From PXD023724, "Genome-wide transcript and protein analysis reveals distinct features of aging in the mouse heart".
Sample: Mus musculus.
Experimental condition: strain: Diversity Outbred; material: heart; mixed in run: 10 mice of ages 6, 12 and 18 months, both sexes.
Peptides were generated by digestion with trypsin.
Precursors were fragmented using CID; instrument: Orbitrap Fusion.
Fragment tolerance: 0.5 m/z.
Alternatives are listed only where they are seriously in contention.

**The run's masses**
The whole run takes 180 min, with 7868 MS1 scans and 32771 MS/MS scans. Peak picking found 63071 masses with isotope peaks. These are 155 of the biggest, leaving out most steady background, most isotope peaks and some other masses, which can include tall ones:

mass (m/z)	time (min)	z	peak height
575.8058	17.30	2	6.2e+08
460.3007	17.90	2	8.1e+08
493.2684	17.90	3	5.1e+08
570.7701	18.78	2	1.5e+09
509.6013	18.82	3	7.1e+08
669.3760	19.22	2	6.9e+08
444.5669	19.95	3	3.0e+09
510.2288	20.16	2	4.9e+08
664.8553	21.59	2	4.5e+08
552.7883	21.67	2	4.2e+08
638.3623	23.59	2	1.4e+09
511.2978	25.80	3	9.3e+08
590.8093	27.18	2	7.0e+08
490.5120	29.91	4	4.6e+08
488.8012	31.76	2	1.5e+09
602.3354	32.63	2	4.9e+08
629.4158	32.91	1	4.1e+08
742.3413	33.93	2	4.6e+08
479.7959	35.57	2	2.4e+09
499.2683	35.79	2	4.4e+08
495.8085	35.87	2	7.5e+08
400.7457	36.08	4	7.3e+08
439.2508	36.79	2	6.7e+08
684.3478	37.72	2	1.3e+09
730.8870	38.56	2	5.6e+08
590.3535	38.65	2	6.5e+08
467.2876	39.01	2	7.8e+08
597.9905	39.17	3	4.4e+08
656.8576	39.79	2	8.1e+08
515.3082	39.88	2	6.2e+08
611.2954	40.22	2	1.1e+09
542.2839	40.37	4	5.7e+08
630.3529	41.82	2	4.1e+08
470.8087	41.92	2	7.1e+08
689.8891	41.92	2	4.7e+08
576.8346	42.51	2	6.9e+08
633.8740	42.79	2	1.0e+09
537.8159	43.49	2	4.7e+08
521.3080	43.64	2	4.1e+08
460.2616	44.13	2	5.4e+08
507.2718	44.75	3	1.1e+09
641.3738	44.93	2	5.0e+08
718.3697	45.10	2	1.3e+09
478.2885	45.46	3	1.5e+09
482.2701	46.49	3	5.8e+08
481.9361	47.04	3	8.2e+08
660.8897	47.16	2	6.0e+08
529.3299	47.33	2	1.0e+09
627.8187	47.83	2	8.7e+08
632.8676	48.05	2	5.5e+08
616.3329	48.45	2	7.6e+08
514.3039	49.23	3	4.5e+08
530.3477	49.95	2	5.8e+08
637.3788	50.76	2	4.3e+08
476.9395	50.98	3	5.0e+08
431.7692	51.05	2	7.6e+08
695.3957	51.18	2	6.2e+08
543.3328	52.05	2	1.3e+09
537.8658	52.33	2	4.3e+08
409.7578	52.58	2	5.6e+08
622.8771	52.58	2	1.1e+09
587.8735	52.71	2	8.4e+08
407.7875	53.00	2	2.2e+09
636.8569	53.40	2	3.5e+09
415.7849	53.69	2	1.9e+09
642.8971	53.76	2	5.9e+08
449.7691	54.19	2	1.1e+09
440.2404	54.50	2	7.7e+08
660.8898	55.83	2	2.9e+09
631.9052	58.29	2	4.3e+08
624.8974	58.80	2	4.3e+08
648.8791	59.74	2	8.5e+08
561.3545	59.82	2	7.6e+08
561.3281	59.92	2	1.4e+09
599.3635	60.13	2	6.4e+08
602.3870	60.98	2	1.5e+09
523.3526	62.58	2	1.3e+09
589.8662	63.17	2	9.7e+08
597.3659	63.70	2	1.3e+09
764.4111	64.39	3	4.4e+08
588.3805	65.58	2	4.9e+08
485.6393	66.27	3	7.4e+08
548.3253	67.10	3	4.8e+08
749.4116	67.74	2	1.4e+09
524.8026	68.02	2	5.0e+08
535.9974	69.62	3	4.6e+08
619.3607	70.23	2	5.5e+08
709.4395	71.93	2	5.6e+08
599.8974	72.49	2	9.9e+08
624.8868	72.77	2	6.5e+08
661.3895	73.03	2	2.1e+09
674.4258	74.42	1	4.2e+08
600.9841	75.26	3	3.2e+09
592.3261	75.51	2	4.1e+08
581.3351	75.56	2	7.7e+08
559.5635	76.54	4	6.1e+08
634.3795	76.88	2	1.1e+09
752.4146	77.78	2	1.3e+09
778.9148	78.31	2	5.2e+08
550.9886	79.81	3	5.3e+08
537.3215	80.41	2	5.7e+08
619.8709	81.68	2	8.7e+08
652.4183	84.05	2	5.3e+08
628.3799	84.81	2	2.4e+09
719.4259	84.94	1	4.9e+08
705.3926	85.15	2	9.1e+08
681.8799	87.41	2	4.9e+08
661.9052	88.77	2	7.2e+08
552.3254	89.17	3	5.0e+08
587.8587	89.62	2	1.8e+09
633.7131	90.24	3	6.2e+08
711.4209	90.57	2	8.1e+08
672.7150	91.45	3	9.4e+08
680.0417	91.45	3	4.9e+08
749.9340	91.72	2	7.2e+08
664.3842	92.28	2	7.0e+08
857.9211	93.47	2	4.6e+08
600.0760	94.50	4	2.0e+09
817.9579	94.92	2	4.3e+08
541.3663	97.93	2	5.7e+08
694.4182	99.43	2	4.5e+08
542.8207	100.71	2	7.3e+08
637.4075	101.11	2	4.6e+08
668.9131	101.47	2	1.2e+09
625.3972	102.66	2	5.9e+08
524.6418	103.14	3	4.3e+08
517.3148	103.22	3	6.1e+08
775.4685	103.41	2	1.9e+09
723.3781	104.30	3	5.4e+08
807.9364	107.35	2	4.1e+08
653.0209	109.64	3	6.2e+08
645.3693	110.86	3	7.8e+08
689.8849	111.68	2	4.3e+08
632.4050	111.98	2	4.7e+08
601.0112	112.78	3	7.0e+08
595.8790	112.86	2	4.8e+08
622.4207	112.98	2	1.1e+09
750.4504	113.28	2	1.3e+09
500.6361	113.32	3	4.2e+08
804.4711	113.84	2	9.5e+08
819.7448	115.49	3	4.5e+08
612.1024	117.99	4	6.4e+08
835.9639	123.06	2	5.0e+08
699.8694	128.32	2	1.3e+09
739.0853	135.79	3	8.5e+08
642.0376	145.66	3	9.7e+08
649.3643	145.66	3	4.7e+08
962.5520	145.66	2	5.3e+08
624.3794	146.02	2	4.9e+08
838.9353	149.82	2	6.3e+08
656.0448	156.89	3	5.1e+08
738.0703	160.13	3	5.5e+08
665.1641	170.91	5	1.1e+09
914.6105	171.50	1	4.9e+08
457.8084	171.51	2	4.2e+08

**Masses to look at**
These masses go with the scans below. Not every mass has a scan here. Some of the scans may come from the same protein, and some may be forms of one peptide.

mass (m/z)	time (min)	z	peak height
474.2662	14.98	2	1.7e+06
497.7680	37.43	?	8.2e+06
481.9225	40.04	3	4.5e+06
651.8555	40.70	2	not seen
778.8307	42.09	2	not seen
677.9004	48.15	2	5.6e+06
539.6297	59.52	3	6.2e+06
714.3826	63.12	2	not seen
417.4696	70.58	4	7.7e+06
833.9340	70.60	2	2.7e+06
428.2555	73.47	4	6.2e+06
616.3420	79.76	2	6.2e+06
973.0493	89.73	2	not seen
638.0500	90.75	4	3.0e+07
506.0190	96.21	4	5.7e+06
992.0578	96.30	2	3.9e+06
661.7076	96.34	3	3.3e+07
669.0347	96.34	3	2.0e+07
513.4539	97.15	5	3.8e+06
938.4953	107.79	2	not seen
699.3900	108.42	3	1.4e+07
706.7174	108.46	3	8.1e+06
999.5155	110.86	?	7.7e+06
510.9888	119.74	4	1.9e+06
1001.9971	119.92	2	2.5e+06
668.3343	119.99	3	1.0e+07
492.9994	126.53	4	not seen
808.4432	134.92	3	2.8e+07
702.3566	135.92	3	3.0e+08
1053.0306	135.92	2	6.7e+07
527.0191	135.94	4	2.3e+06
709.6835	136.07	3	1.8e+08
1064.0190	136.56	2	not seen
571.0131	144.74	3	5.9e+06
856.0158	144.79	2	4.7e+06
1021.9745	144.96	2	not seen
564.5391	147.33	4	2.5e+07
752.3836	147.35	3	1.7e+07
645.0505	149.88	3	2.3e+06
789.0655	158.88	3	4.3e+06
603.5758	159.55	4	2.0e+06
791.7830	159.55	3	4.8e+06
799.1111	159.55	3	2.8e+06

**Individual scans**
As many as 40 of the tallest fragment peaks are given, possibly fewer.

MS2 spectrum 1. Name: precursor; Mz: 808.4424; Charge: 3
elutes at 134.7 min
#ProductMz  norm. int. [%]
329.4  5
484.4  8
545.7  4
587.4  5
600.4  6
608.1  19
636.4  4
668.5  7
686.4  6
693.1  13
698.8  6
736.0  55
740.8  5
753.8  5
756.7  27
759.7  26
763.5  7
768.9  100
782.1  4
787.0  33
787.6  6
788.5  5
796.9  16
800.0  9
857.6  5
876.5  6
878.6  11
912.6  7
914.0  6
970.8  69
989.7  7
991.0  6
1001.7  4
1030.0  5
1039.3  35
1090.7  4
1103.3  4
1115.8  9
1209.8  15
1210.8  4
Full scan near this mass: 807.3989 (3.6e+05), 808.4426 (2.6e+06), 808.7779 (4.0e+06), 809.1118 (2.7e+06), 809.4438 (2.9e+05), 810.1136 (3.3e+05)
Peak identities: 484.4 [y4], 668.5 [y6], 876.5 [y8], 989.7 [y9], 1209.8 [y11], 740.8 [y14 2+], 912.6 [y18 2+], 600.4 [b4], 756.7 [b6], 857.6 [b7], 1001.7 [b9], 1115.8 [b10], 608.1 [b11 2+], 878.6 [b16 2+], 970.8 [b18 2+], 1039.3 [b19 2+], 693.1 [b19 3+], 1103.3 [b20 2+], 736.0 [b20 3+], 768.9 [b21 3+], 787.6 [y7-H2O], 1210.8 [y11 isotope]
Proposed sequence: [+229.1629]-ISVAGVTSGNVGYLAHAIHQVT
Match confidence: 99%

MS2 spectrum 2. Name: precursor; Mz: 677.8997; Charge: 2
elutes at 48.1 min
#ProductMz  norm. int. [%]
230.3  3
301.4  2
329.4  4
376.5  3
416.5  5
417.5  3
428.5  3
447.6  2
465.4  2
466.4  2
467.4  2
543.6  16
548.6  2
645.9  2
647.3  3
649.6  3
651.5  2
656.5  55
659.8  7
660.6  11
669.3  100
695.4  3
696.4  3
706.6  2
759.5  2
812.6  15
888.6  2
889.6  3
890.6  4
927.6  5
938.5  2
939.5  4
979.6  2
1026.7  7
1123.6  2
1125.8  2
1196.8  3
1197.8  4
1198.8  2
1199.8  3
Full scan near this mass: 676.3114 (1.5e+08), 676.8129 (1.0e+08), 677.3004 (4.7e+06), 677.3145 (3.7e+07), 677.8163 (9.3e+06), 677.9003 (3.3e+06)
Peak identities: 376.5 [y1], 447.6 [y2], 548.6 [y3], 649.6 [y4], 812.6 [y5], 927.6 [y6], 1026.7 [y7], 329.4 [b1], 428.5 [b2], 543.6 [b3], 706.6 [b4], 979.6 [b7], 890.6 [b6-H2O], 301.4 [a1], 669.3 [precursor-H2O 2+]
Proposed sequence: [+229.1629]-VVDYTTAK[+229.1629]
Match confidence: 99%

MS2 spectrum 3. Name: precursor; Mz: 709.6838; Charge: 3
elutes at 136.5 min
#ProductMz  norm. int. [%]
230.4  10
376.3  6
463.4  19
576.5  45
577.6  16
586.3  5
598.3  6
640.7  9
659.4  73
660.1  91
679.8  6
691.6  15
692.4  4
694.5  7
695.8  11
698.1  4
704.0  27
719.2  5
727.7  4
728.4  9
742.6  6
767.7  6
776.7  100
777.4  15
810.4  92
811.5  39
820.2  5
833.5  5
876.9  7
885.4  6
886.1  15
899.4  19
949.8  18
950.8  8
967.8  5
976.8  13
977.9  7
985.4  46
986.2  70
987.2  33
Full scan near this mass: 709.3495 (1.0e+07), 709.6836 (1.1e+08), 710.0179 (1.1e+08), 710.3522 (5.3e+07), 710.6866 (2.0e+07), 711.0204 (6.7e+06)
Peak identities: 376.3 [y1], 463.4 [y2], 576.5 [y3], 691.6 [y4], 659.4 [y10 2+], 810.4 [b5], 719.2 [b11 2+], 776.7 [b12 2+], 704.0 [precursor-H2O 3+], 577.6 [y3 isotope], 692.4 [y4 isotope], 811.5 [b5 isotope]
Proposed sequence: [+229.1629]-TC[+57.0215]GFDFSGALEDISK[+229.1629] plus a sodium ion in place of a proton (+21.982 Da), site not determined
Match confidence: 40%

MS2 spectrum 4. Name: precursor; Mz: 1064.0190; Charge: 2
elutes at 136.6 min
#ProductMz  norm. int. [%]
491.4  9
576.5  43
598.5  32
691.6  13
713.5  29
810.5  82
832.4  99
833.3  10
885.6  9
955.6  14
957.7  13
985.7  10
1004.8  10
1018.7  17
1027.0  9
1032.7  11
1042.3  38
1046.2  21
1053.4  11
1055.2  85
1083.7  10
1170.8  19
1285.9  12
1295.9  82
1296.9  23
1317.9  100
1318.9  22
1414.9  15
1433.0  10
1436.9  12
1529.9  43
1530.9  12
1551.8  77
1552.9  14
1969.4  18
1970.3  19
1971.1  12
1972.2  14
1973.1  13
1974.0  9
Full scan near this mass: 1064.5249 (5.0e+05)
Peak identities: 576.5 [y3], 713.5 [y4], 955.6 [y6], 1083.7 [y8], 1170.8 [y9], 1317.9 [y10], 1433.0 [y11], 491.4 [b2], 810.5 [b5], 957.7 [b6], 1285.9 [b10], 1414.9 [b11], 1551.8 [b12], 1055.2 [precursor-H2O 2+], 1318.9 [y10 isotope], 1552.9 [b12 isotope]
Proposed sequence: [+229.1629]-TC[+57.0215]GFDFSGALEDISK[+229.1629] + a sodium ion in place of a proton (+21.982 Da) (site open)
Match confidence: 90%

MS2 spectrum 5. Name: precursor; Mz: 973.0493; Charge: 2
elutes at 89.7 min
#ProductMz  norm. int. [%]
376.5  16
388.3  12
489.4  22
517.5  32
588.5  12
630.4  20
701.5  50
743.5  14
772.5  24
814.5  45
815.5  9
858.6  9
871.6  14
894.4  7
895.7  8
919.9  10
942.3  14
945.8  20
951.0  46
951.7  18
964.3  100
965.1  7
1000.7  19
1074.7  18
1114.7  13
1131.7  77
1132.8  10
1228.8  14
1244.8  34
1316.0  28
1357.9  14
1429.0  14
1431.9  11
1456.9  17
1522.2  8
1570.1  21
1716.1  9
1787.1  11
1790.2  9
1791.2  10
Peak identities: 376.5 [y1], 588.5 [y3], 945.8 [y6], 1074.7 [y7], 1131.7 [y8], 1244.8 [y9], 1316.0 [y10], 1429.0 [y11], 388.3 [b2], 517.5 [b3], 630.4 [b4], 701.5 [b5], 814.5 [b6], 871.6 [b7], 1000.7 [b8], 1114.7 [b9], 1228.8 [b10], 1357.9 [b11], 1456.9 [b12], 1570.1 [b13], 489.4 [a3 or y2], 964.3 [precursor-H2O 2+], 815.5 [b6 isotope], 1132.8 [y8 isotope]
Proposed sequence: [+229.1629]-SAELALGENNEVLK[+229.1629]
Match confidence: 99%

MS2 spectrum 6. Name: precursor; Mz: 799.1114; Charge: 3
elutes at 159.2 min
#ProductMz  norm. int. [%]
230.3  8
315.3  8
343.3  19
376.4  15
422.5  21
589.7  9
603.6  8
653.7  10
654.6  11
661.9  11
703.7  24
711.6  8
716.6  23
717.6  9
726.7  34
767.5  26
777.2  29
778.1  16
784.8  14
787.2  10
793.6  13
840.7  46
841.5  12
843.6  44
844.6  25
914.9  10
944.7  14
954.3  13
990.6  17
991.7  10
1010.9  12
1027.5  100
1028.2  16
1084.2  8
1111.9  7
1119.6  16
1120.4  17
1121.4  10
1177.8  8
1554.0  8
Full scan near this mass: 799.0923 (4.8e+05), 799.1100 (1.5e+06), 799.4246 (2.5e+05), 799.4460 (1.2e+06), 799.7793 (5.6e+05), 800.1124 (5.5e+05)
Peak identities: 376.4 [y1], 603.6 [y3], 716.6 [y4], 944.7 [y6], 661.9 [y10 2+], 914.9 [y15 2+], 1027.5 [y17 2+], 343.3 [b1], 726.7 [b12 2+], 840.7 [b14 2+], 954.3 [b16 2+], 1010.9 [b17 2+], 703.7 [y11-H2O 2+], 422.5 [b2-H2O], 315.3 [a1], 793.6 [precursor-H2O 3+], 717.6 [y4 isotope]
Proposed sequence: [+229.1629]-LPQFGISTPGSDLDINIK[+229.1629] with a sodium ion in place of a proton (+21.982 Da) (unlocalised)
Match confidence: 40%

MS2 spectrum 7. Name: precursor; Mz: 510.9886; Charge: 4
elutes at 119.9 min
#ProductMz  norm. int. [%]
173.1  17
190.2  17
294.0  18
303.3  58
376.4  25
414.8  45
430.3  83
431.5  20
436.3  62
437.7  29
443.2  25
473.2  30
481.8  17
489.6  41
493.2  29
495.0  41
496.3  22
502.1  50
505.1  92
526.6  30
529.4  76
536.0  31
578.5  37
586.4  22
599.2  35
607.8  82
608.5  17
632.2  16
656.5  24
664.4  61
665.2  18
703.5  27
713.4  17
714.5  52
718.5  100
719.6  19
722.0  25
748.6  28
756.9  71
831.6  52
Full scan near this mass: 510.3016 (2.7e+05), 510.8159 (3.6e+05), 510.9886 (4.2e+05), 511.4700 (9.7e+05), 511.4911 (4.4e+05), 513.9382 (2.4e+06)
Peak identities: 190.2 [y3 2+], 436.3 [y4], 599.2 [y5], 607.8 [y10 2+], 664.4 [y11 2+], 756.9 [y13 2+], 430.3 [b2], 529.4 [b3], 586.4 [b4], 714.5 [b5], 656.5 [b10 2+], 722.0 [b11 2+], 303.3 [a1], 431.5 [b2 isotope]
Proposed sequence: [+229.1629]-TVVGQITVDMMYGGM[+15.9949]R plus a calcium ion in place of two protons (+37.947 Da), site not determined
Match confidence: 90%

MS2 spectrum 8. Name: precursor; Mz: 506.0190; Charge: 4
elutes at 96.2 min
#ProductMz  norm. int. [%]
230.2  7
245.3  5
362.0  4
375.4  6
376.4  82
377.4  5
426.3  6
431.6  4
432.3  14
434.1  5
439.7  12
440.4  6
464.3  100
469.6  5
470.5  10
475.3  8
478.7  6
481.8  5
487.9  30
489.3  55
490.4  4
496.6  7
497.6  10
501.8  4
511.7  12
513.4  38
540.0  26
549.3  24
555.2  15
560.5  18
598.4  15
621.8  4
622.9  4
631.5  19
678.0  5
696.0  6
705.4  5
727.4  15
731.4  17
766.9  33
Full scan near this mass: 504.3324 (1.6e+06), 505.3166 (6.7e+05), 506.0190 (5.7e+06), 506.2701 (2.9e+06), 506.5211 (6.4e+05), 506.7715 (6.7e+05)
Peak identities: 376.4 [y1], 489.3 [y2], 245.3 [y2 2+], 560.5 [y3], 631.5 [y4], 555.2 [y9 2+], 598.4 [y10 2+], 705.4 [y12 2+], 513.4 [b3], 727.4 [b5], 696.0 [b12 2+], 731.4 [b13 2+], 766.9 [b14 2+], 377.4 [y1 isotope], 490.4 [y2 isotope]
Proposed sequence: [+229.1629]-APDVDVSVAGPDAALK[+229.1629] with a calcium ion in place of two protons (+37.947 Da) (unlocalised)
Match confidence: 90%

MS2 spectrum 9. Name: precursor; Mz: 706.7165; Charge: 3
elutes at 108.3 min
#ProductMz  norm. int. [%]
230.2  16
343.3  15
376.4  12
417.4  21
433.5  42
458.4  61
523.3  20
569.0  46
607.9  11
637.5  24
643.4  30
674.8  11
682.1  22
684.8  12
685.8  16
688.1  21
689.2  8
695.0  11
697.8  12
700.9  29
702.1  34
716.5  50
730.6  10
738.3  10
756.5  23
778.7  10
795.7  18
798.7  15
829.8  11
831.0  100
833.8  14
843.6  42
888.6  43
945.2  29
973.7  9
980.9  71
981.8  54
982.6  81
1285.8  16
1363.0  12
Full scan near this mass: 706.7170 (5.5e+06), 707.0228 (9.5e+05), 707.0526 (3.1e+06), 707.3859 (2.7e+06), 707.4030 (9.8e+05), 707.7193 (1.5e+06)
Peak identities: 376.4 [y1], 433.5 [y2], 716.5 [y5], 569.0 [y9 2+], 682.1 [y11 2+], 738.3 [y12 2+], 795.7 [y13 2+], 831.0 [y14 2+], 888.6 [y15 2+], 343.3 [b1], 458.4 [b2], 643.4 [b4], 756.5 [b5], 982.6 [b7], 702.1 [b11 2+], 730.6 [b12 2+], 843.6 [b14 2+], 700.9 [precursor-H2O 3+]
Proposed sequence: [+229.1629]-LDANIPEVAVEGPEGK[+229.1629] with a sodium ion in place of a proton (+21.982 Da) (unlocalised)
Match confidence: 90%

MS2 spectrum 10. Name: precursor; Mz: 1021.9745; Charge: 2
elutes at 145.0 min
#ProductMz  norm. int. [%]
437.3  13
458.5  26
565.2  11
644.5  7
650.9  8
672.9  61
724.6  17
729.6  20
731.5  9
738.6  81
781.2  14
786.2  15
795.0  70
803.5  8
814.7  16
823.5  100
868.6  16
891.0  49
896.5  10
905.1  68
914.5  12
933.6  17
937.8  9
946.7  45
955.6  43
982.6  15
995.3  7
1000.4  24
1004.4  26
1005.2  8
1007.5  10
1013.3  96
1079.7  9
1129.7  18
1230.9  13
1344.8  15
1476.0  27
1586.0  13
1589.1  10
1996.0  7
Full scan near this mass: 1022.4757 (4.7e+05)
Peak identities: 914.5 [y8], 1586.0 [y13], 458.5 [b2], 644.5 [b3], 731.5 [b4], 868.6 [b5], 982.6 [b6], 1129.7 [b7], 1230.9 [b8], 1344.8 [b9], 672.9 [b9 2+], 1476.0 [b10], 738.6 [b10 2+], 1589.1 [b11], 795.0 [b11 2+], 823.5 [b12 2+], 905.1 [b13 2+], 955.6 [b14 2+], 437.3 [y4-H2O], 896.5 [y8-H2O], 786.2 [b11-H2O 2+], 814.7 [b12-H2O 2+], 946.7 [b14-H2O 2+], 1013.3 [precursor-H2O 2+]
Proposed sequence: [+229.1629]-LDWSHNFTNMLGYTD
Match confidence: 99%

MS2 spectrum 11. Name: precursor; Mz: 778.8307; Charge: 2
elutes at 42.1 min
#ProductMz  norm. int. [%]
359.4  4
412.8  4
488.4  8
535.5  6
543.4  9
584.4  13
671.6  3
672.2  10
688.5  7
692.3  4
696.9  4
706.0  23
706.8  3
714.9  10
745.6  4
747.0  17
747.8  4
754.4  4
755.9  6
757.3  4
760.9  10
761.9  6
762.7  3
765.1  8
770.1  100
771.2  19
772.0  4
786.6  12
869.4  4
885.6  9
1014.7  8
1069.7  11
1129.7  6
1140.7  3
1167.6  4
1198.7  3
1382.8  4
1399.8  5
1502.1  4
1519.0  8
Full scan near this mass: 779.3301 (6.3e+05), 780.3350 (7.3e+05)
Peak identities: 672.2 [y5], 1198.7 [y10], 359.4 [b1], 671.6 [b4], 786.6 [b5], 885.6 [b6], 1014.7 [b7], 1129.7 [b8], 754.4 [y6-NH3], 869.4 [y7-NH3], 1382.8 [a10], 543.4 [y4 or b3], 770.1 [precursor-H2O 2+]
Proposed sequence: [+229.1629]-EALQDVEDENQ and a calcium ion in place of two protons (+37.947 Da), position not fixed by the fragments
Match confidence: 90%

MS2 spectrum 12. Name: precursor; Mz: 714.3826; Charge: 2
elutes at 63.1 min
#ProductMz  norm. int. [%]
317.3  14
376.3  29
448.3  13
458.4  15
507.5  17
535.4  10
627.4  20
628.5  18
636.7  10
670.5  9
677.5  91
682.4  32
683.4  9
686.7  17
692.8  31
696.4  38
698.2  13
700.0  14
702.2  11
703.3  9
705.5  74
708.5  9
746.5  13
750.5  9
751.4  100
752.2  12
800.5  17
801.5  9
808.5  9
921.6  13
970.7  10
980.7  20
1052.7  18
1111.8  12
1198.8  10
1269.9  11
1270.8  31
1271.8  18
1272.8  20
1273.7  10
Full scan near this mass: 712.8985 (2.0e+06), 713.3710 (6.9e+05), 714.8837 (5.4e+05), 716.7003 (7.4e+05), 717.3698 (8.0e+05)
Peak identities: 376.3 [y1], 677.5 [y4], 980.7 [y7], 1111.8 [y8], 317.3 [b1], 448.3 [b2], 535.4 [b3], 751.4 [b5], 808.5 [b6], 921.6 [b7], 1052.7 [b8], 507.5 [y2 or a3], 705.5 [precursor-H2O 2+]
Proposed sequence: [+229.1629]-SMSTDGLMK[+229.1629]
Match confidence: 99%

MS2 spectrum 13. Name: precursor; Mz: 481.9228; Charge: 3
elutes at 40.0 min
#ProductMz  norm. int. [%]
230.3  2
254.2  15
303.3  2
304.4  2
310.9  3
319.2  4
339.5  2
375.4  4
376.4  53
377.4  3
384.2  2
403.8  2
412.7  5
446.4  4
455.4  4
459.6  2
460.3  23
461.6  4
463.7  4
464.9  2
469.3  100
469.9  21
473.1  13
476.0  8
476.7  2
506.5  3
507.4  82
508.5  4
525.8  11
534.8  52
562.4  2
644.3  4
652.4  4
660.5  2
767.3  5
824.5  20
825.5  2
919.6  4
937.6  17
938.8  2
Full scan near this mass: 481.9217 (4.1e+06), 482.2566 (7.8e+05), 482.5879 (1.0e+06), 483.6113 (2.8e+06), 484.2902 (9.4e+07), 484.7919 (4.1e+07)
Compared with scan 12, this peptide measures about 16.00 Da heavier. Recurring here: that scan's y1. Moved by the same mass: that scan's b5 to 767.3, b6 to 824.5, b7 to 937.6.
Peak identities: 376.4 [y1], 507.4 [y2], 254.2 [y2 2+], 310.9 [y3 2+], 339.5 [y4 2+], 652.4 [b4], 767.3 [b5], 824.5 [b6], 412.7 [b6 2+], 937.6 [b7], 469.3 [b7 2+], 534.8 [b8 2+], 446.4 [b2-H2O], 375.4 [b5-H2O 2+], 919.6 [b7-H2O], 460.3 [b7-H2O 2+], 525.8 [b8-H2O 2+], 377.4 [y1 isotope], 508.5 [y2 isotope], 825.5 [b6 isotope]
Proposed sequence: [+229.1629]-SM[+15.9949]STDGLMK[+229.1629]
Match confidence: 99%

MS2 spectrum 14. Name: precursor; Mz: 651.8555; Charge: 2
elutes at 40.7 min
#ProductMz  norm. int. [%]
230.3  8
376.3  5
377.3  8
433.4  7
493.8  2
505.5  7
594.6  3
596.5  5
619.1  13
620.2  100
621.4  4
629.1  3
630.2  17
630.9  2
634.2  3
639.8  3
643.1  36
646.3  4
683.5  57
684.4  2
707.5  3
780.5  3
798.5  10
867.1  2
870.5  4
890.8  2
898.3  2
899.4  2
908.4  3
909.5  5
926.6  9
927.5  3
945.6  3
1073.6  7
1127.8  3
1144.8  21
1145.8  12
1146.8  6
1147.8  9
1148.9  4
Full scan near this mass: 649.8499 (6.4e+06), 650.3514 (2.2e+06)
Peak identities: 376.3 [y1], 433.4 [y2], 596.5 [y3], 683.5 [y4], 798.5 [y5], 926.6 [y6], 377.3 [b1], 505.5 [b2], 707.5 [b4], 870.5 [b5], 927.5 [b6], 780.5 [y5-H2O], 643.1 [precursor-H2O 2+], 684.4 [y4 isotope]
Proposed sequence: [+229.1629]-FQDSYGK[+229.1629]
Match confidence: 99%

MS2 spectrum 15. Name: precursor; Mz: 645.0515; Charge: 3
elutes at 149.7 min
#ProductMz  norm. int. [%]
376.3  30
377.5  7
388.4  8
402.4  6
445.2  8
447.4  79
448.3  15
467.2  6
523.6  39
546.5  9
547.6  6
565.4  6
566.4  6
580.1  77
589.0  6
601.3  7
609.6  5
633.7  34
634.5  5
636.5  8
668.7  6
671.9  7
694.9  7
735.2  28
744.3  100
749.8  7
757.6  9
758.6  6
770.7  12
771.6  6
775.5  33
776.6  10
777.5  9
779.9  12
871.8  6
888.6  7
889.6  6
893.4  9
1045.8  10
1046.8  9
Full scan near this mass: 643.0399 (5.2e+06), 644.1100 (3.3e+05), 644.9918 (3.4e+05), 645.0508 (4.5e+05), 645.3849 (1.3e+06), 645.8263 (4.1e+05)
Peak identities: 376.3 [y1], 447.4 [y2], 546.5 [y3], 775.5 [y5], 388.4 [y5 2+], 888.6 [y6], 1045.8 [b7], 523.6 [b7 2+], 580.1 [b8 2+], 744.3 [b11 2+], 779.9 [b12 2+], 735.2 [b11-H2O 2+], 770.7 [b12-H2O 2+], 402.4 [a2], 377.5 [y1 isotope], 448.3 [y2 isotope], 776.6 [y5 isotope], 1046.8 [b7 isotope]
Proposed sequence: [+229.1629]-TVLIM[+15.9949]ELIN[+0.9840]NVAK[+229.1629]
Match confidence: 55%
Runners-up: [+229.1629]-TVLIM[+15.9949]ELINN[+0.9840]VAK[+229.1629] [40%]
Localization is not certain.

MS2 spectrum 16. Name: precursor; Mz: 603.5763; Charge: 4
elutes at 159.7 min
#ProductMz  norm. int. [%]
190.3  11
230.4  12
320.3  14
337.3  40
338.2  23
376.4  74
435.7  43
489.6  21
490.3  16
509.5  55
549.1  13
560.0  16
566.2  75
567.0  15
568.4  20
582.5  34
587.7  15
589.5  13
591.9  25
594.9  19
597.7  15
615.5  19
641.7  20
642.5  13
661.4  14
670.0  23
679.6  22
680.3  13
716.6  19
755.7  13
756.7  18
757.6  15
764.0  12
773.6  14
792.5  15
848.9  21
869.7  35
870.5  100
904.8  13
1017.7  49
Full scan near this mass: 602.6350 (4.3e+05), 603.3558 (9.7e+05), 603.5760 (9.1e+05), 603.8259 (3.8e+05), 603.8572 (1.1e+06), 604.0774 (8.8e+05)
Peak identities: 376.4 [y1], 489.6 [y2], 716.6 [y4], 869.7 [y5], 435.7 [y5 2+], 670.0 [y10 2+], 764.0 [y12 2+], 568.4 [b3], 848.9 [b14 2+ or y14 2+]
Proposed sequence: [+229.1629]-LPQFGISTPGSDLDINIK[+229.1629] with a calcium ion in place of two protons (+37.947 Da); the site is not settled
Match confidence: 90%

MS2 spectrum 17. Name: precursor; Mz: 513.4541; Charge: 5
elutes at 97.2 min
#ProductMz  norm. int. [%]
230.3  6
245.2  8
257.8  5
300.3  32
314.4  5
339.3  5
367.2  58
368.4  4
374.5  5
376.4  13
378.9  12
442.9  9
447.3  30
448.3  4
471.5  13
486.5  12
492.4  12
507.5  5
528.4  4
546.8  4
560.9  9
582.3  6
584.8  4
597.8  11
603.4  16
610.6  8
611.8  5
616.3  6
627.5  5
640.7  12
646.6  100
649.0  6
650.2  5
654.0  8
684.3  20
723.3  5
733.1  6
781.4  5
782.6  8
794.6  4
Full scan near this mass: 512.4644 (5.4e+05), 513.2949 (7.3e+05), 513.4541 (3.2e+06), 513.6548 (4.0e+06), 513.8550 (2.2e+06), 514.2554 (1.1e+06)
Peak identities: none
Proposed sequence: no reliable match

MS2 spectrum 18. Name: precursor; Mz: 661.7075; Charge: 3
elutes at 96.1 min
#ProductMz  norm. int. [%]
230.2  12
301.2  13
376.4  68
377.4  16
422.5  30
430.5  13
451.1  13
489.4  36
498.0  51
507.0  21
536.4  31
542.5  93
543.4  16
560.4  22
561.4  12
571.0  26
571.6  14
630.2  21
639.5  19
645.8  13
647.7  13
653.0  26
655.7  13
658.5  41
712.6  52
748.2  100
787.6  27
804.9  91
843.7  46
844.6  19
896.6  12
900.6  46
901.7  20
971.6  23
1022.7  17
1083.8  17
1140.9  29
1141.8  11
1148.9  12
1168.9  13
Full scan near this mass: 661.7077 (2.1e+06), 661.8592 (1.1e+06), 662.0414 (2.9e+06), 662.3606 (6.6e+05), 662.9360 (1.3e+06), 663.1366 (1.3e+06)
Compared with scan 8, this peptide measures about 37.95 Da lighter. Shared peaks include scan 8's y1, y2 and y3. Shifted by that mass, divided by the ion's charge: scan 8's b13 2+ to 712.6, b14 2+ to 748.2.
Peak identities: 376.4 [y1], 489.4 [y2], 560.4 [y3], 843.7 [y6], 422.5 [y6 2+], 900.6 [y7], 451.1 [y7 2+], 971.6 [y8], 301.2 [b1], 507.0 [b8 2+], 1083.8 [b9], 542.5 [b9 2+], 712.6 [b13 2+], 748.2 [b14 2+], 804.9 [b15 2+], 498.0 [b8-H2O 2+], 655.7 [precursor-H2O 3+], 377.4 [y1 isotope], 844.6 [y6 isotope], 901.7 [y7 isotope]
Proposed sequence: [+229.1629]-APDVDVSVAGPDAALK[+229.1629]
Match confidence: 90%

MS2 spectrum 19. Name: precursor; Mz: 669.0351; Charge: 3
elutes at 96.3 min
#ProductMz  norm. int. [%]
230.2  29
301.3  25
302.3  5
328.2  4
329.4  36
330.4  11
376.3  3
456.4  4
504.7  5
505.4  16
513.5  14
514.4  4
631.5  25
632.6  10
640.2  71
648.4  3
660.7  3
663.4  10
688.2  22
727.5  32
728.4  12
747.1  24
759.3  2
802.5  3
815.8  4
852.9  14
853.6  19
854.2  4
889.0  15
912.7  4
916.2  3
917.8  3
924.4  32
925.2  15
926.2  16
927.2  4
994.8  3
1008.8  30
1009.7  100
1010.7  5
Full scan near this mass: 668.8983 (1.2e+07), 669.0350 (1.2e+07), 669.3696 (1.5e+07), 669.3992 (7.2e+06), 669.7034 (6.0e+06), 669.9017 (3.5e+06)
Peak identities: none
Proposed sequence: unassigned

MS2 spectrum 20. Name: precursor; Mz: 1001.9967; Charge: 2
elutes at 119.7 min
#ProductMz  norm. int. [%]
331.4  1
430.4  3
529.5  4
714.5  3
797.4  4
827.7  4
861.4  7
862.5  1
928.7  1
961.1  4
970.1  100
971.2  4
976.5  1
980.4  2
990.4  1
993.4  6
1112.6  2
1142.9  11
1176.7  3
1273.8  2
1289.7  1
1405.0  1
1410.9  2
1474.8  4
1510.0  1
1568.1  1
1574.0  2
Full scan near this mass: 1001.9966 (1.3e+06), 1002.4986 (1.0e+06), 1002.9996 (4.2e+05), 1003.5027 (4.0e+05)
Compared with scan 7, the neutral mass is about 37.95 Da lighter. Recurring here: scan 7's b2, b3 and b5.
Peak identities: 861.4 [y7], 976.5 [y8], 1176.7 [y10], 1289.7 [y11], 1474.8 [y13], 331.4 [b1], 430.4 [b2], 529.5 [b3], 714.5 [b5], 827.7 [b6], 928.7 [b7], 1142.9 [b9], 1273.8 [b10], 993.4 [precursor-H2O 2+], 862.5 [y7 isotope]
Proposed sequence: [+229.1629]-TVVGQITVDMMYGGM[+15.9949]R
Match confidence: 90%
Runners-up: [+229.1629]-TVVGQITVDMM[+15.9949]YGGMR [5%]
Localization is not certain.

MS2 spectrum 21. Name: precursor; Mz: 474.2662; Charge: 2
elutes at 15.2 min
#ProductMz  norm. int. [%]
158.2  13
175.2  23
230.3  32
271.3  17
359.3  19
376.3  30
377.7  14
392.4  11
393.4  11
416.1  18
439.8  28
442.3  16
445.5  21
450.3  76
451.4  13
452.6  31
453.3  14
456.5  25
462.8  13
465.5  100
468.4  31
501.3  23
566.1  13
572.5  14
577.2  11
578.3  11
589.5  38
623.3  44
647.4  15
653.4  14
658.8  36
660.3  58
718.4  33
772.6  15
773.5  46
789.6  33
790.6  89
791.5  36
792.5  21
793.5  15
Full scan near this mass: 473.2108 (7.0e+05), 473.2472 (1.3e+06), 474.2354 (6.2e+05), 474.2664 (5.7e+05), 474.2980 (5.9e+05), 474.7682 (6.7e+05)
Peak identities: 175.2 [y1], 359.3 [y3], 647.4 [y6], 589.5 [b4], 660.3 [b5], 773.5 [b6], 158.2 [y1-NH3], 271.3 [y2-NH3], 465.5 [precursor-H2O 2+]
Proposed sequence: [+229.1629]-AAC[+57.0215]GALR
Match confidence: 95%

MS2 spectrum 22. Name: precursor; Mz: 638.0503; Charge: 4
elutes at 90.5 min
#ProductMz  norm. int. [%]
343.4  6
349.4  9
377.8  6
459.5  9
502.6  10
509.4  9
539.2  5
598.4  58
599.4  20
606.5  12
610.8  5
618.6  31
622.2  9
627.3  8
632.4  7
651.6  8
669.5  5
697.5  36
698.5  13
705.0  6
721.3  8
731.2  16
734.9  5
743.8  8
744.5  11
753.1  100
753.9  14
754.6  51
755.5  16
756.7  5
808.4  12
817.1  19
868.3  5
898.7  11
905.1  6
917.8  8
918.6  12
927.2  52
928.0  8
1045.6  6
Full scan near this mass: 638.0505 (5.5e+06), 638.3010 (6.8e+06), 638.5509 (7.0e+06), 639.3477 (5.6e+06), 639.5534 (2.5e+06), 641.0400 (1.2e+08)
Peak identities: 721.3 [y6], 868.3 [y7], 753.1 [y13 2+], 817.1 [y14 2+], 898.7 [y15 2+], 927.2 [y16 2+], 343.4 [b1], 598.4 [b4], 697.5 [b5], 349.4 [b5 2+], 754.6 [b6], 459.5 [b7 2+], 1045.6 [b8], 622.2 [b10 2+], 743.8 [y13-H2O 2+], 509.4 [b3-H2O], 669.5 [a5], 599.4 [b4 isotope], 698.5 [b5 isotope], 755.5 [b6 isotope]
Proposed sequence: [+229.1629]-IPSAVGYQPTLATDM[+15.9949]GTMQER plus a calcium ion in place of two protons (+37.947 Da), site not determined
Match confidence: 30%
Runners-up: [+229.1629]-IPSAVGYQPTLATDMGTM[+15.9949]QER plus a calcium ion in place of two protons (+37.947 Da), site not determined [10%]
Localization is not certain.

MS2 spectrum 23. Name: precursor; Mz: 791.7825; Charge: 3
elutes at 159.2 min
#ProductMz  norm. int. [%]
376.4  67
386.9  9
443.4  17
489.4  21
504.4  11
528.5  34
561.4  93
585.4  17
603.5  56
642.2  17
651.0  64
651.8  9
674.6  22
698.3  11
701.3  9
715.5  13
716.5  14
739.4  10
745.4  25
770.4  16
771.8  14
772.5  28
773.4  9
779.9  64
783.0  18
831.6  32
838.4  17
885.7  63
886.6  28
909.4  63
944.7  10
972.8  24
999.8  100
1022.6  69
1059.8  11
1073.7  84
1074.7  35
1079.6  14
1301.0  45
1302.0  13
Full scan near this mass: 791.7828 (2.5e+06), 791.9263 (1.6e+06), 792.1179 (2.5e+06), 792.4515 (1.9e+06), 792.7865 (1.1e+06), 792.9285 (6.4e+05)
Relative to scan 16, the neutral mass is about 37.95 Da lighter. Recurring here: scan 16's y1, y2 and y4. Shifted by that mass, divided by the ion's charge: scan 16's y5 to 831.6, y10 2+ to 651.0, y12 2+ to 745.4.
Peak identities: 376.4 [y1], 489.4 [y2], 603.5 [y3], 716.5 [y4], 831.6 [y5], 944.7 [y6], 1059.8 [y7], 1301.0 [y10], 651.0 [y10 2+], 701.3 [y11 2+], 745.4 [y12 2+], 772.5 [b5], 386.9 [b5 2+], 443.4 [b6 2+], 972.8 [b7], 1073.7 [b8], 999.8 [b17 2+], 715.5 [b4 or b12 2+], 885.7 [b6 or b15 2+], 773.4 [b5 isotope], 1074.7 [b8 isotope], 1302.0 [y10 isotope]
Proposed sequence: [+229.1629]-LPQFGISTPGSDLDINIK[+229.1629]
Match confidence: 99%

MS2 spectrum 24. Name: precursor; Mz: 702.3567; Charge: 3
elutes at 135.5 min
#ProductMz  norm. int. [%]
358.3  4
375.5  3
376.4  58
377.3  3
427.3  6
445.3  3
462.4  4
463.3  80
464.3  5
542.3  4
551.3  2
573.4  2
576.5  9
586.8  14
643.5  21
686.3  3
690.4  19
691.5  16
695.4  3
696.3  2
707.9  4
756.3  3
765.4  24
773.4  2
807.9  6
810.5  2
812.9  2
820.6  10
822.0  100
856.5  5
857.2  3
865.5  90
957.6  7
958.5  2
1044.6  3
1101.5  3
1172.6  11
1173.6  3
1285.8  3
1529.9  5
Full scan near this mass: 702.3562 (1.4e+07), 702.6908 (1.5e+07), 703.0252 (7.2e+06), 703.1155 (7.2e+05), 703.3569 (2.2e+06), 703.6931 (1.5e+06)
Relative to scan 4, the neutral mass is about 21.98 Da lighter. The peaks in common include that scan's b5, b6, b10 and y3. Shifted by that mass: scan 4's b12 to 1529.9, y4 to 691.5.
Peak identities: 376.4 [y1], 576.5 [y3], 691.5 [y4], 820.6 [y5], 807.9 [y13 2+], 695.4 [b4], 810.5 [b5], 957.6 [b6], 1044.6 [b7], 1101.5 [b8], 551.3 [b8 2+], 1172.6 [b9], 586.8 [b9 2+], 1285.8 [b10], 643.5 [b10 2+], 707.9 [b11 2+], 1529.9 [b12], 765.4 [b12 2+], 822.0 [b13 2+], 865.5 [b14 2+], 358.3 [y1-H2O], 542.3 [b8-H2O 2+], 756.3 [b12-H2O 2+], 856.5 [b14-H2O 2+], 463.3 [y2 or a2], 377.3 [y1 isotope], 696.3 [b4 isotope], 958.5 [b6 isotope], 1173.6 [b9 isotope]
Proposed sequence: [+229.1629]-TC[+57.0215]GFDFSGALEDISK[+229.1629]
Match confidence: 99%

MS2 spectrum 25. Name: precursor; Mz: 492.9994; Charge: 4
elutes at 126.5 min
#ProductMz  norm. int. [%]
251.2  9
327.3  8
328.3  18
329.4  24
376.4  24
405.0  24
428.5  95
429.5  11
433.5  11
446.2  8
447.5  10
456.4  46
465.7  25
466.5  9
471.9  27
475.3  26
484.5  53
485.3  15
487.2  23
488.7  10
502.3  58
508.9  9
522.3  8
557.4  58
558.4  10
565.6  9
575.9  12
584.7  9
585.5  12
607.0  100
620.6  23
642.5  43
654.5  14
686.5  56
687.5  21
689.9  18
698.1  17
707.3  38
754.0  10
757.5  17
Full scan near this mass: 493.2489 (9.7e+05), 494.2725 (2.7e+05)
Peak identities: 502.3 [y4], 328.3 [y5 2+], 607.0 [y10 2+], 642.5 [y11 2+], 707.3 [y12 2+], 329.4 [b1], 428.5 [b2], 557.4 [b3], 686.5 [b4], 757.5 [b5], 488.7 [precursor-H2O 4+], 429.5 [b2 isotope], 687.5 [b4 isotope]
Proposed sequence: [+229.1629]-VVEEAPSIFLDPETR with a potassium ion in place of a proton (+37.956 Da) (unlocalised)
Match confidence: 90%

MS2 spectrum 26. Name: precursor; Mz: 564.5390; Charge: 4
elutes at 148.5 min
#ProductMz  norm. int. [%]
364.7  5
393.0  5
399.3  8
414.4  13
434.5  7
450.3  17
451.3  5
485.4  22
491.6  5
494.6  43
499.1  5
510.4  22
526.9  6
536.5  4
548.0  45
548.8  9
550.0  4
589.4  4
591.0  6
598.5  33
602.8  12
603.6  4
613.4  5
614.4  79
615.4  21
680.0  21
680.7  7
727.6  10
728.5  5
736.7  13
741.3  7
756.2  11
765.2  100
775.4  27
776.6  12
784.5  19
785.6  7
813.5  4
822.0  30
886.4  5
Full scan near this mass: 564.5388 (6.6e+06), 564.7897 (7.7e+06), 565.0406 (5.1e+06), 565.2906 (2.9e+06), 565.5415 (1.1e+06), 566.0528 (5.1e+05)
Peak identities: 450.3 [y4], 813.5 [y7], 598.5 [y11 2+], 680.0 [y12 2+], 736.7 [y13 2+], 765.2 [y14 2+], 414.4 [b2], 485.4 [b3], 614.4 [b4], 784.5 [b6], 727.6 [b5 or y13-H2O 2+], 451.3 [y4 isotope], 615.4 [b4 isotope], 785.6 [b6 isotope]
Proposed sequence: [+229.1629]-AIAELGIYPAVDPLDSTSR and a calcium ion in place of two protons (+37.947 Da), position not fixed by the fragments
Match confidence: 90%

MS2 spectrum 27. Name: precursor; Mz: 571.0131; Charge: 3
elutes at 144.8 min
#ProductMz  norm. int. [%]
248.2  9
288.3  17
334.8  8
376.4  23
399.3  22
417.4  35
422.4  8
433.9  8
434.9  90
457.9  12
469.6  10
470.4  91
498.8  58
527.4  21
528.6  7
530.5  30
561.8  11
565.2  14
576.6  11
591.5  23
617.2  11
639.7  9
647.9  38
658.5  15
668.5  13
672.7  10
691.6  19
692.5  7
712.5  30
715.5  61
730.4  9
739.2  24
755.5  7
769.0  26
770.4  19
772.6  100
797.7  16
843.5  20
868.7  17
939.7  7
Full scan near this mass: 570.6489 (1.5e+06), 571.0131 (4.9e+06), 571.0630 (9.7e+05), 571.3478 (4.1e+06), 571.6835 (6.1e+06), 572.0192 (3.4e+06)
Peak identities: 288.3 [y2], 417.4 [y3], 530.5 [y4], 658.5 [y5], 715.5 [y6], 772.6 [y7], 843.5 [y8], 422.4 [y8 2+], 457.9 [y9 2+], 668.5 [b4], 334.8 [b4 2+], 797.7 [b5], 868.7 [b6], 939.7 [b7], 470.4 [b7 2+], 498.8 [b8 2+], 527.4 [b9 2+], 591.5 [b10 2+], 647.9 [b11 2+], 712.5 [b12 2+], 769.0 [b13 2+], 399.3 [y3-H2O], 755.5 [y7-NH3], 565.2 [precursor-H2O 3+]
Proposed sequence: [+229.1629]-VLILEAAGGQIELR
Match confidence: 99%

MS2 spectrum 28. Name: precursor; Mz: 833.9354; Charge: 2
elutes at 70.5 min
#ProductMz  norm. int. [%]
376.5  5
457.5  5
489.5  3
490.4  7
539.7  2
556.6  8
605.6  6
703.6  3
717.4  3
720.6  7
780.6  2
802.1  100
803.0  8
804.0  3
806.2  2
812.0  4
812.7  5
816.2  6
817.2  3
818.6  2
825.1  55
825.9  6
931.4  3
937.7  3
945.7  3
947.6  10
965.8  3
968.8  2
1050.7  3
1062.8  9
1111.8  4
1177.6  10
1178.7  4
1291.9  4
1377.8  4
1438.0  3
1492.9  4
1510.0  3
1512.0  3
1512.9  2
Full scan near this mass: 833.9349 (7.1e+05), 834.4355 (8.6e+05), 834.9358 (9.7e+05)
Peak identities: 376.5 [y1], 490.4 [y2], 605.6 [y3], 720.6 [y4], 1111.8 [y7], 457.5 [b2], 556.6 [b3], 703.6 [b4], 1062.8 [b7], 1177.6 [b8], 1291.9 [b9], 818.6 [y5-NH3], 539.7 [b3-NH3], 947.6 [b6 or y6-NH3], 825.1 [precursor-H2O 2+], 1178.7 [b8 isotope]
Proposed sequence: [+229.1629]-NLVFEDN[+0.9840]DNK[+229.1629]
Match confidence: 99%

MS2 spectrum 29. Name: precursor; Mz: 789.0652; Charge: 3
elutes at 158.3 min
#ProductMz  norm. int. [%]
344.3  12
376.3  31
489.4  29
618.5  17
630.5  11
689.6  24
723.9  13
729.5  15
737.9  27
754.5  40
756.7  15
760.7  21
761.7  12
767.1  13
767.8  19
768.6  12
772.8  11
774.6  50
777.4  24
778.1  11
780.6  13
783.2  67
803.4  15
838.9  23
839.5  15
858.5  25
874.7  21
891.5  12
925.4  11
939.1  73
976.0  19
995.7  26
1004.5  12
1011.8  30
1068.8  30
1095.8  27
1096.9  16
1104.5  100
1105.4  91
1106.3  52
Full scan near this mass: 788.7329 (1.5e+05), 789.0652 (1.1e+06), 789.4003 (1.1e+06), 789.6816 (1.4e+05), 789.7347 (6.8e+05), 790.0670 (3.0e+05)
Peak identities: none
Proposed sequence: unknown

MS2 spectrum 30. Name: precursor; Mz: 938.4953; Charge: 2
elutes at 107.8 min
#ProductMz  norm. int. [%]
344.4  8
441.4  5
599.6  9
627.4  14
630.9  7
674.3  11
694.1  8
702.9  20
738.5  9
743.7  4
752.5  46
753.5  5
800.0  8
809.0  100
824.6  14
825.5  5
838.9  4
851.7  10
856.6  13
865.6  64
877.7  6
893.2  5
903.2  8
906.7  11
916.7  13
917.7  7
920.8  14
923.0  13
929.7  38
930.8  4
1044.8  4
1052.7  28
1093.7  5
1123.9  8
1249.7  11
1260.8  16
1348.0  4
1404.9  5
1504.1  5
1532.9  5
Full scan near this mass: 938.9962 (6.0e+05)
Peak identities: 824.6 [y8], 1249.7 [y12], 1532.9 [y14], 344.4 [b1], 441.4 [b2], 627.4 [b3], 1052.7 [b7], 1260.8 [b9], 630.9 [b9 2+], 1348.0 [b10], 1404.9 [b11], 702.9 [b11 2+], 1504.1 [b12], 752.5 [b12 2+], 809.0 [b13 2+], 865.6 [b14 2+], 856.6 [b14-H2O 2+], 929.7 [precursor-H2O 2+], 825.5 [y8 isotope]
Proposed sequence: [+229.1629]-NPWPNVDAHSGVLLQ
Match confidence: 99%

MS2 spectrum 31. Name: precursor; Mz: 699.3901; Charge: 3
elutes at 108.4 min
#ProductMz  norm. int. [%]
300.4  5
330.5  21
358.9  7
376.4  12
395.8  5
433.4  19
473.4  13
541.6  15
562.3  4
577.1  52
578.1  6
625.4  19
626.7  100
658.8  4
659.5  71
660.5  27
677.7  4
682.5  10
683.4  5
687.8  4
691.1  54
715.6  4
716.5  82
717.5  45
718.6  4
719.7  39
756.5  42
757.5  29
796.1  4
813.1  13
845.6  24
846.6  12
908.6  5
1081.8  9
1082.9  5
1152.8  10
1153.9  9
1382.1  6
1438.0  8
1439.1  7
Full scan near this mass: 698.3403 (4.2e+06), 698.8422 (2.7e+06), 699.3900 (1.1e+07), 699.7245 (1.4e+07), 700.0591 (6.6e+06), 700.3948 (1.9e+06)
Against scan 9, the neutral mass is about 21.98 Da lighter. Recurring here: scan 9's b5, y1, y2 and y5. Moved by the same mass, divided by the ion's charge: that scan's b11 2+ to 691.1, b12 2+ to 719.7.
Peak identities: 376.4 [y1], 433.4 [y2], 562.3 [y3], 659.5 [y4], 330.5 [y4 2+], 716.5 [y5], 358.9 [y5 2+], 845.6 [y6], 756.5 [b5], 1081.8 [b8], 541.6 [b8 2+], 1152.8 [b9], 577.1 [b9 2+], 626.7 [b10 2+], 691.1 [b11 2+], 1438.0 [b12], 719.7 [b12 2+], 625.4 [b4-H2O], 660.5 [y4 isotope], 717.5 [y5 isotope], 846.6 [y6 isotope], 1082.9 [b8 isotope], 1153.9 [b9 isotope], 1439.1 [b12 isotope]
Proposed sequence: [+229.1629]-LDANIPEVAVEGPEGK[+229.1629]
Match confidence: 99%

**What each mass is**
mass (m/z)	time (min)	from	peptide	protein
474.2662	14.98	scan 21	[+229.1629]-AAC[+57.0215]GALR	Pkp2
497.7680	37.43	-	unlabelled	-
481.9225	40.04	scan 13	[+229.1629]-SM[+15.9949]STDGLMK[+229.1629]	Cs
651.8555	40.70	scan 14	[+229.1629]-FQDSYGK[+229.1629]	Xirp2
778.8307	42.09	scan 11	[+229.1629]-EALQDVEDENQ, carrying a calcium ion in place of two protons (+37.947 Da) at an undetermined site	Ywhae
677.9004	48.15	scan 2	[+229.1629]-VVDYTTAK[+229.1629]	Rab1a
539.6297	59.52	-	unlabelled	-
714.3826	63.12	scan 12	[+229.1629]-SMSTDGLMK[+229.1629]	Cs
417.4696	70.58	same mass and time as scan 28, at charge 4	[+229.1629]-NLVFEDN[+0.9840]DNK[+229.1629]	Pkp2
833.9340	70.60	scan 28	[+229.1629]-NLVFEDN[+0.9840]DNK[+229.1629]	Pkp2
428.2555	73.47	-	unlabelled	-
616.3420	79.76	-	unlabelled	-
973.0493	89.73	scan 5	[+229.1629]-SAELALGENNEVLK[+229.1629]	Got2
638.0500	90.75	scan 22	[+229.1629]-IPSAVGYQPTLATDM[+15.9949]GTMQER with a calcium ion in place of two protons (+37.947 Da) (unlocalised) (only a guess)	Atp5f1b, if the peptide is right
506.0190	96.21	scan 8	[+229.1629]-APDVDVSVAGPDAALK[+229.1629] + a calcium ion in place of two protons (+37.947 Da) (site open)	Ahnak
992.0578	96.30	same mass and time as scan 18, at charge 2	[+229.1629]-APDVDVSVAGPDAALK[+229.1629]	Ahnak
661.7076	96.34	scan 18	[+229.1629]-APDVDVSVAGPDAALK[+229.1629]	Ahnak
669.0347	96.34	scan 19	unlabelled	-
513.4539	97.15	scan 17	unlabelled	-
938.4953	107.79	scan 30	[+229.1629]-NPWPNVDAHSGVLLQ	Cs
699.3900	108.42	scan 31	[+229.1629]-LDANIPEVAVEGPEGK[+229.1629]	Ahnak
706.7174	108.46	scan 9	[+229.1629]-LDANIPEVAVEGPEGK[+229.1629] + a sodium ion in place of a proton (+21.982 Da) (site open)	Ahnak
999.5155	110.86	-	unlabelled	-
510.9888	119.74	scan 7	[+229.1629]-TVVGQITVDMMYGGM[+15.9949]R with a calcium ion in place of two protons (+37.947 Da); the site is not settled	Cs
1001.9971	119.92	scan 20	[+229.1629]-TVVGQITVDMMYGGM[+15.9949]R (site uncertain)	Cs
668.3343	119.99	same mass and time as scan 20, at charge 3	[+229.1629]-TVVGQITVDMMYGGM[+15.9949]R (site uncertain)	Cs
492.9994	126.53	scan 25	[+229.1629]-VVEEAPSIFLDPETR plus a potassium ion in place of a proton (+37.956 Da), site not determined	Pcca
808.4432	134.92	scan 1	[+229.1629]-ISVAGVTSGNVGYLAHAIHQVT	Got2
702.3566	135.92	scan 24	[+229.1629]-TC[+57.0215]GFDFSGALEDISK[+229.1629]	Got2
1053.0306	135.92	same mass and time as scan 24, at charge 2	[+229.1629]-TC[+57.0215]GFDFSGALEDISK[+229.1629]	Got2
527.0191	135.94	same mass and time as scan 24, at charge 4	[+229.1629]-TC[+57.0215]GFDFSGALEDISK[+229.1629]	Got2
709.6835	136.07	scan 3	[+229.1629]-TC[+57.0215]GFDFSGALEDISK[+229.1629] + a sodium ion in place of a proton (+21.982 Da) (site open) (only a guess)	Got2, if the peptide is right
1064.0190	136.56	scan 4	[+229.1629]-TC[+57.0215]GFDFSGALEDISK[+229.1629] plus a sodium ion in place of a proton (+21.982 Da), site not determined	Got2
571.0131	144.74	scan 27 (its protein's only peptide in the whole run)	[+229.1629]-VLILEAAGGQIELR	Endog (rests on one peptide)
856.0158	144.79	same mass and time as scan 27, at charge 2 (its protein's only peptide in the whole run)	[+229.1629]-VLILEAAGGQIELR	Endog (rests on one peptide)
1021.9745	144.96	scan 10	[+229.1629]-LDWSHNFTNMLGYTD	Cs
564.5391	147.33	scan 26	[+229.1629]-AIAELGIYPAVDPLDSTSR with a calcium ion in place of two protons (+37.947 Da) (unlocalised)	Atp5f1b
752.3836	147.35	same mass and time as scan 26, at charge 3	[+229.1629]-AIAELGIYPAVDPLDSTSR + a calcium ion in place of two protons (+37.947 Da) (site open)	Atp5f1b
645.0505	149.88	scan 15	[+229.1629]-TVLIM[+15.9949]ELIN[+0.9840]NVAK[+229.1629] (site uncertain)	Atp5f1b
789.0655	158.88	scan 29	unlabelled	-
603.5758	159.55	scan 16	[+229.1629]-LPQFGISTPGSDLDINIK[+229.1629] with a calcium ion in place of two protons (+37.947 Da); the site is not settled	Ahnak
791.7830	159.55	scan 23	[+229.1629]-LPQFGISTPGSDLDINIK[+229.1629]	Ahnak
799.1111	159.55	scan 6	[+229.1629]-LPQFGISTPGSDLDINIK[+229.1629] with a sodium ion in place of a proton (+21.982 Da); the site is not settled (only a guess)	Ahnak, if the peptide is right

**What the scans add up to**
- Scans 1, 4, 5 and 24: 3 peptides of Aspartate aminotransferase, mitochondrial (Got2, P05202). These scans cover residues 109-122, 186-200 and 408-429 of its 430 residues. Scan 3 may belong here too.
- Scans 7, 10, 12, 13, 20 and 30: 4 peptides of Citrate synthase, mitochondrial (Cs, Q9CZU6). These scans cover residues 58-73, 234-248, 396-410 and 451-459 of its 464 residues.
- Scans 8, 9, 16, 18, 23 and 31: 3 peptides of AHNAK nucleoprotein (Ahnak, E9Q616). These scans cover residues 2337-2352, 4837-4852 and 5188-5205 of its 5656 residues. Scan 6 may belong here too.
- Scans 15 and 26: 2 peptides of ATP synthase F(1) complex catalytic subunit beta, mitochondrial (Atp5f1b, P56480). These scans cover residues 213-225 and 388-406 of its 529 residues. Scan 22 may belong here too.
- Scans 21 and 28: 2 peptides of Plakophilin-2 (Pkp2, Q9CQ73). These scans cover residues 372-388 of its 795 residues.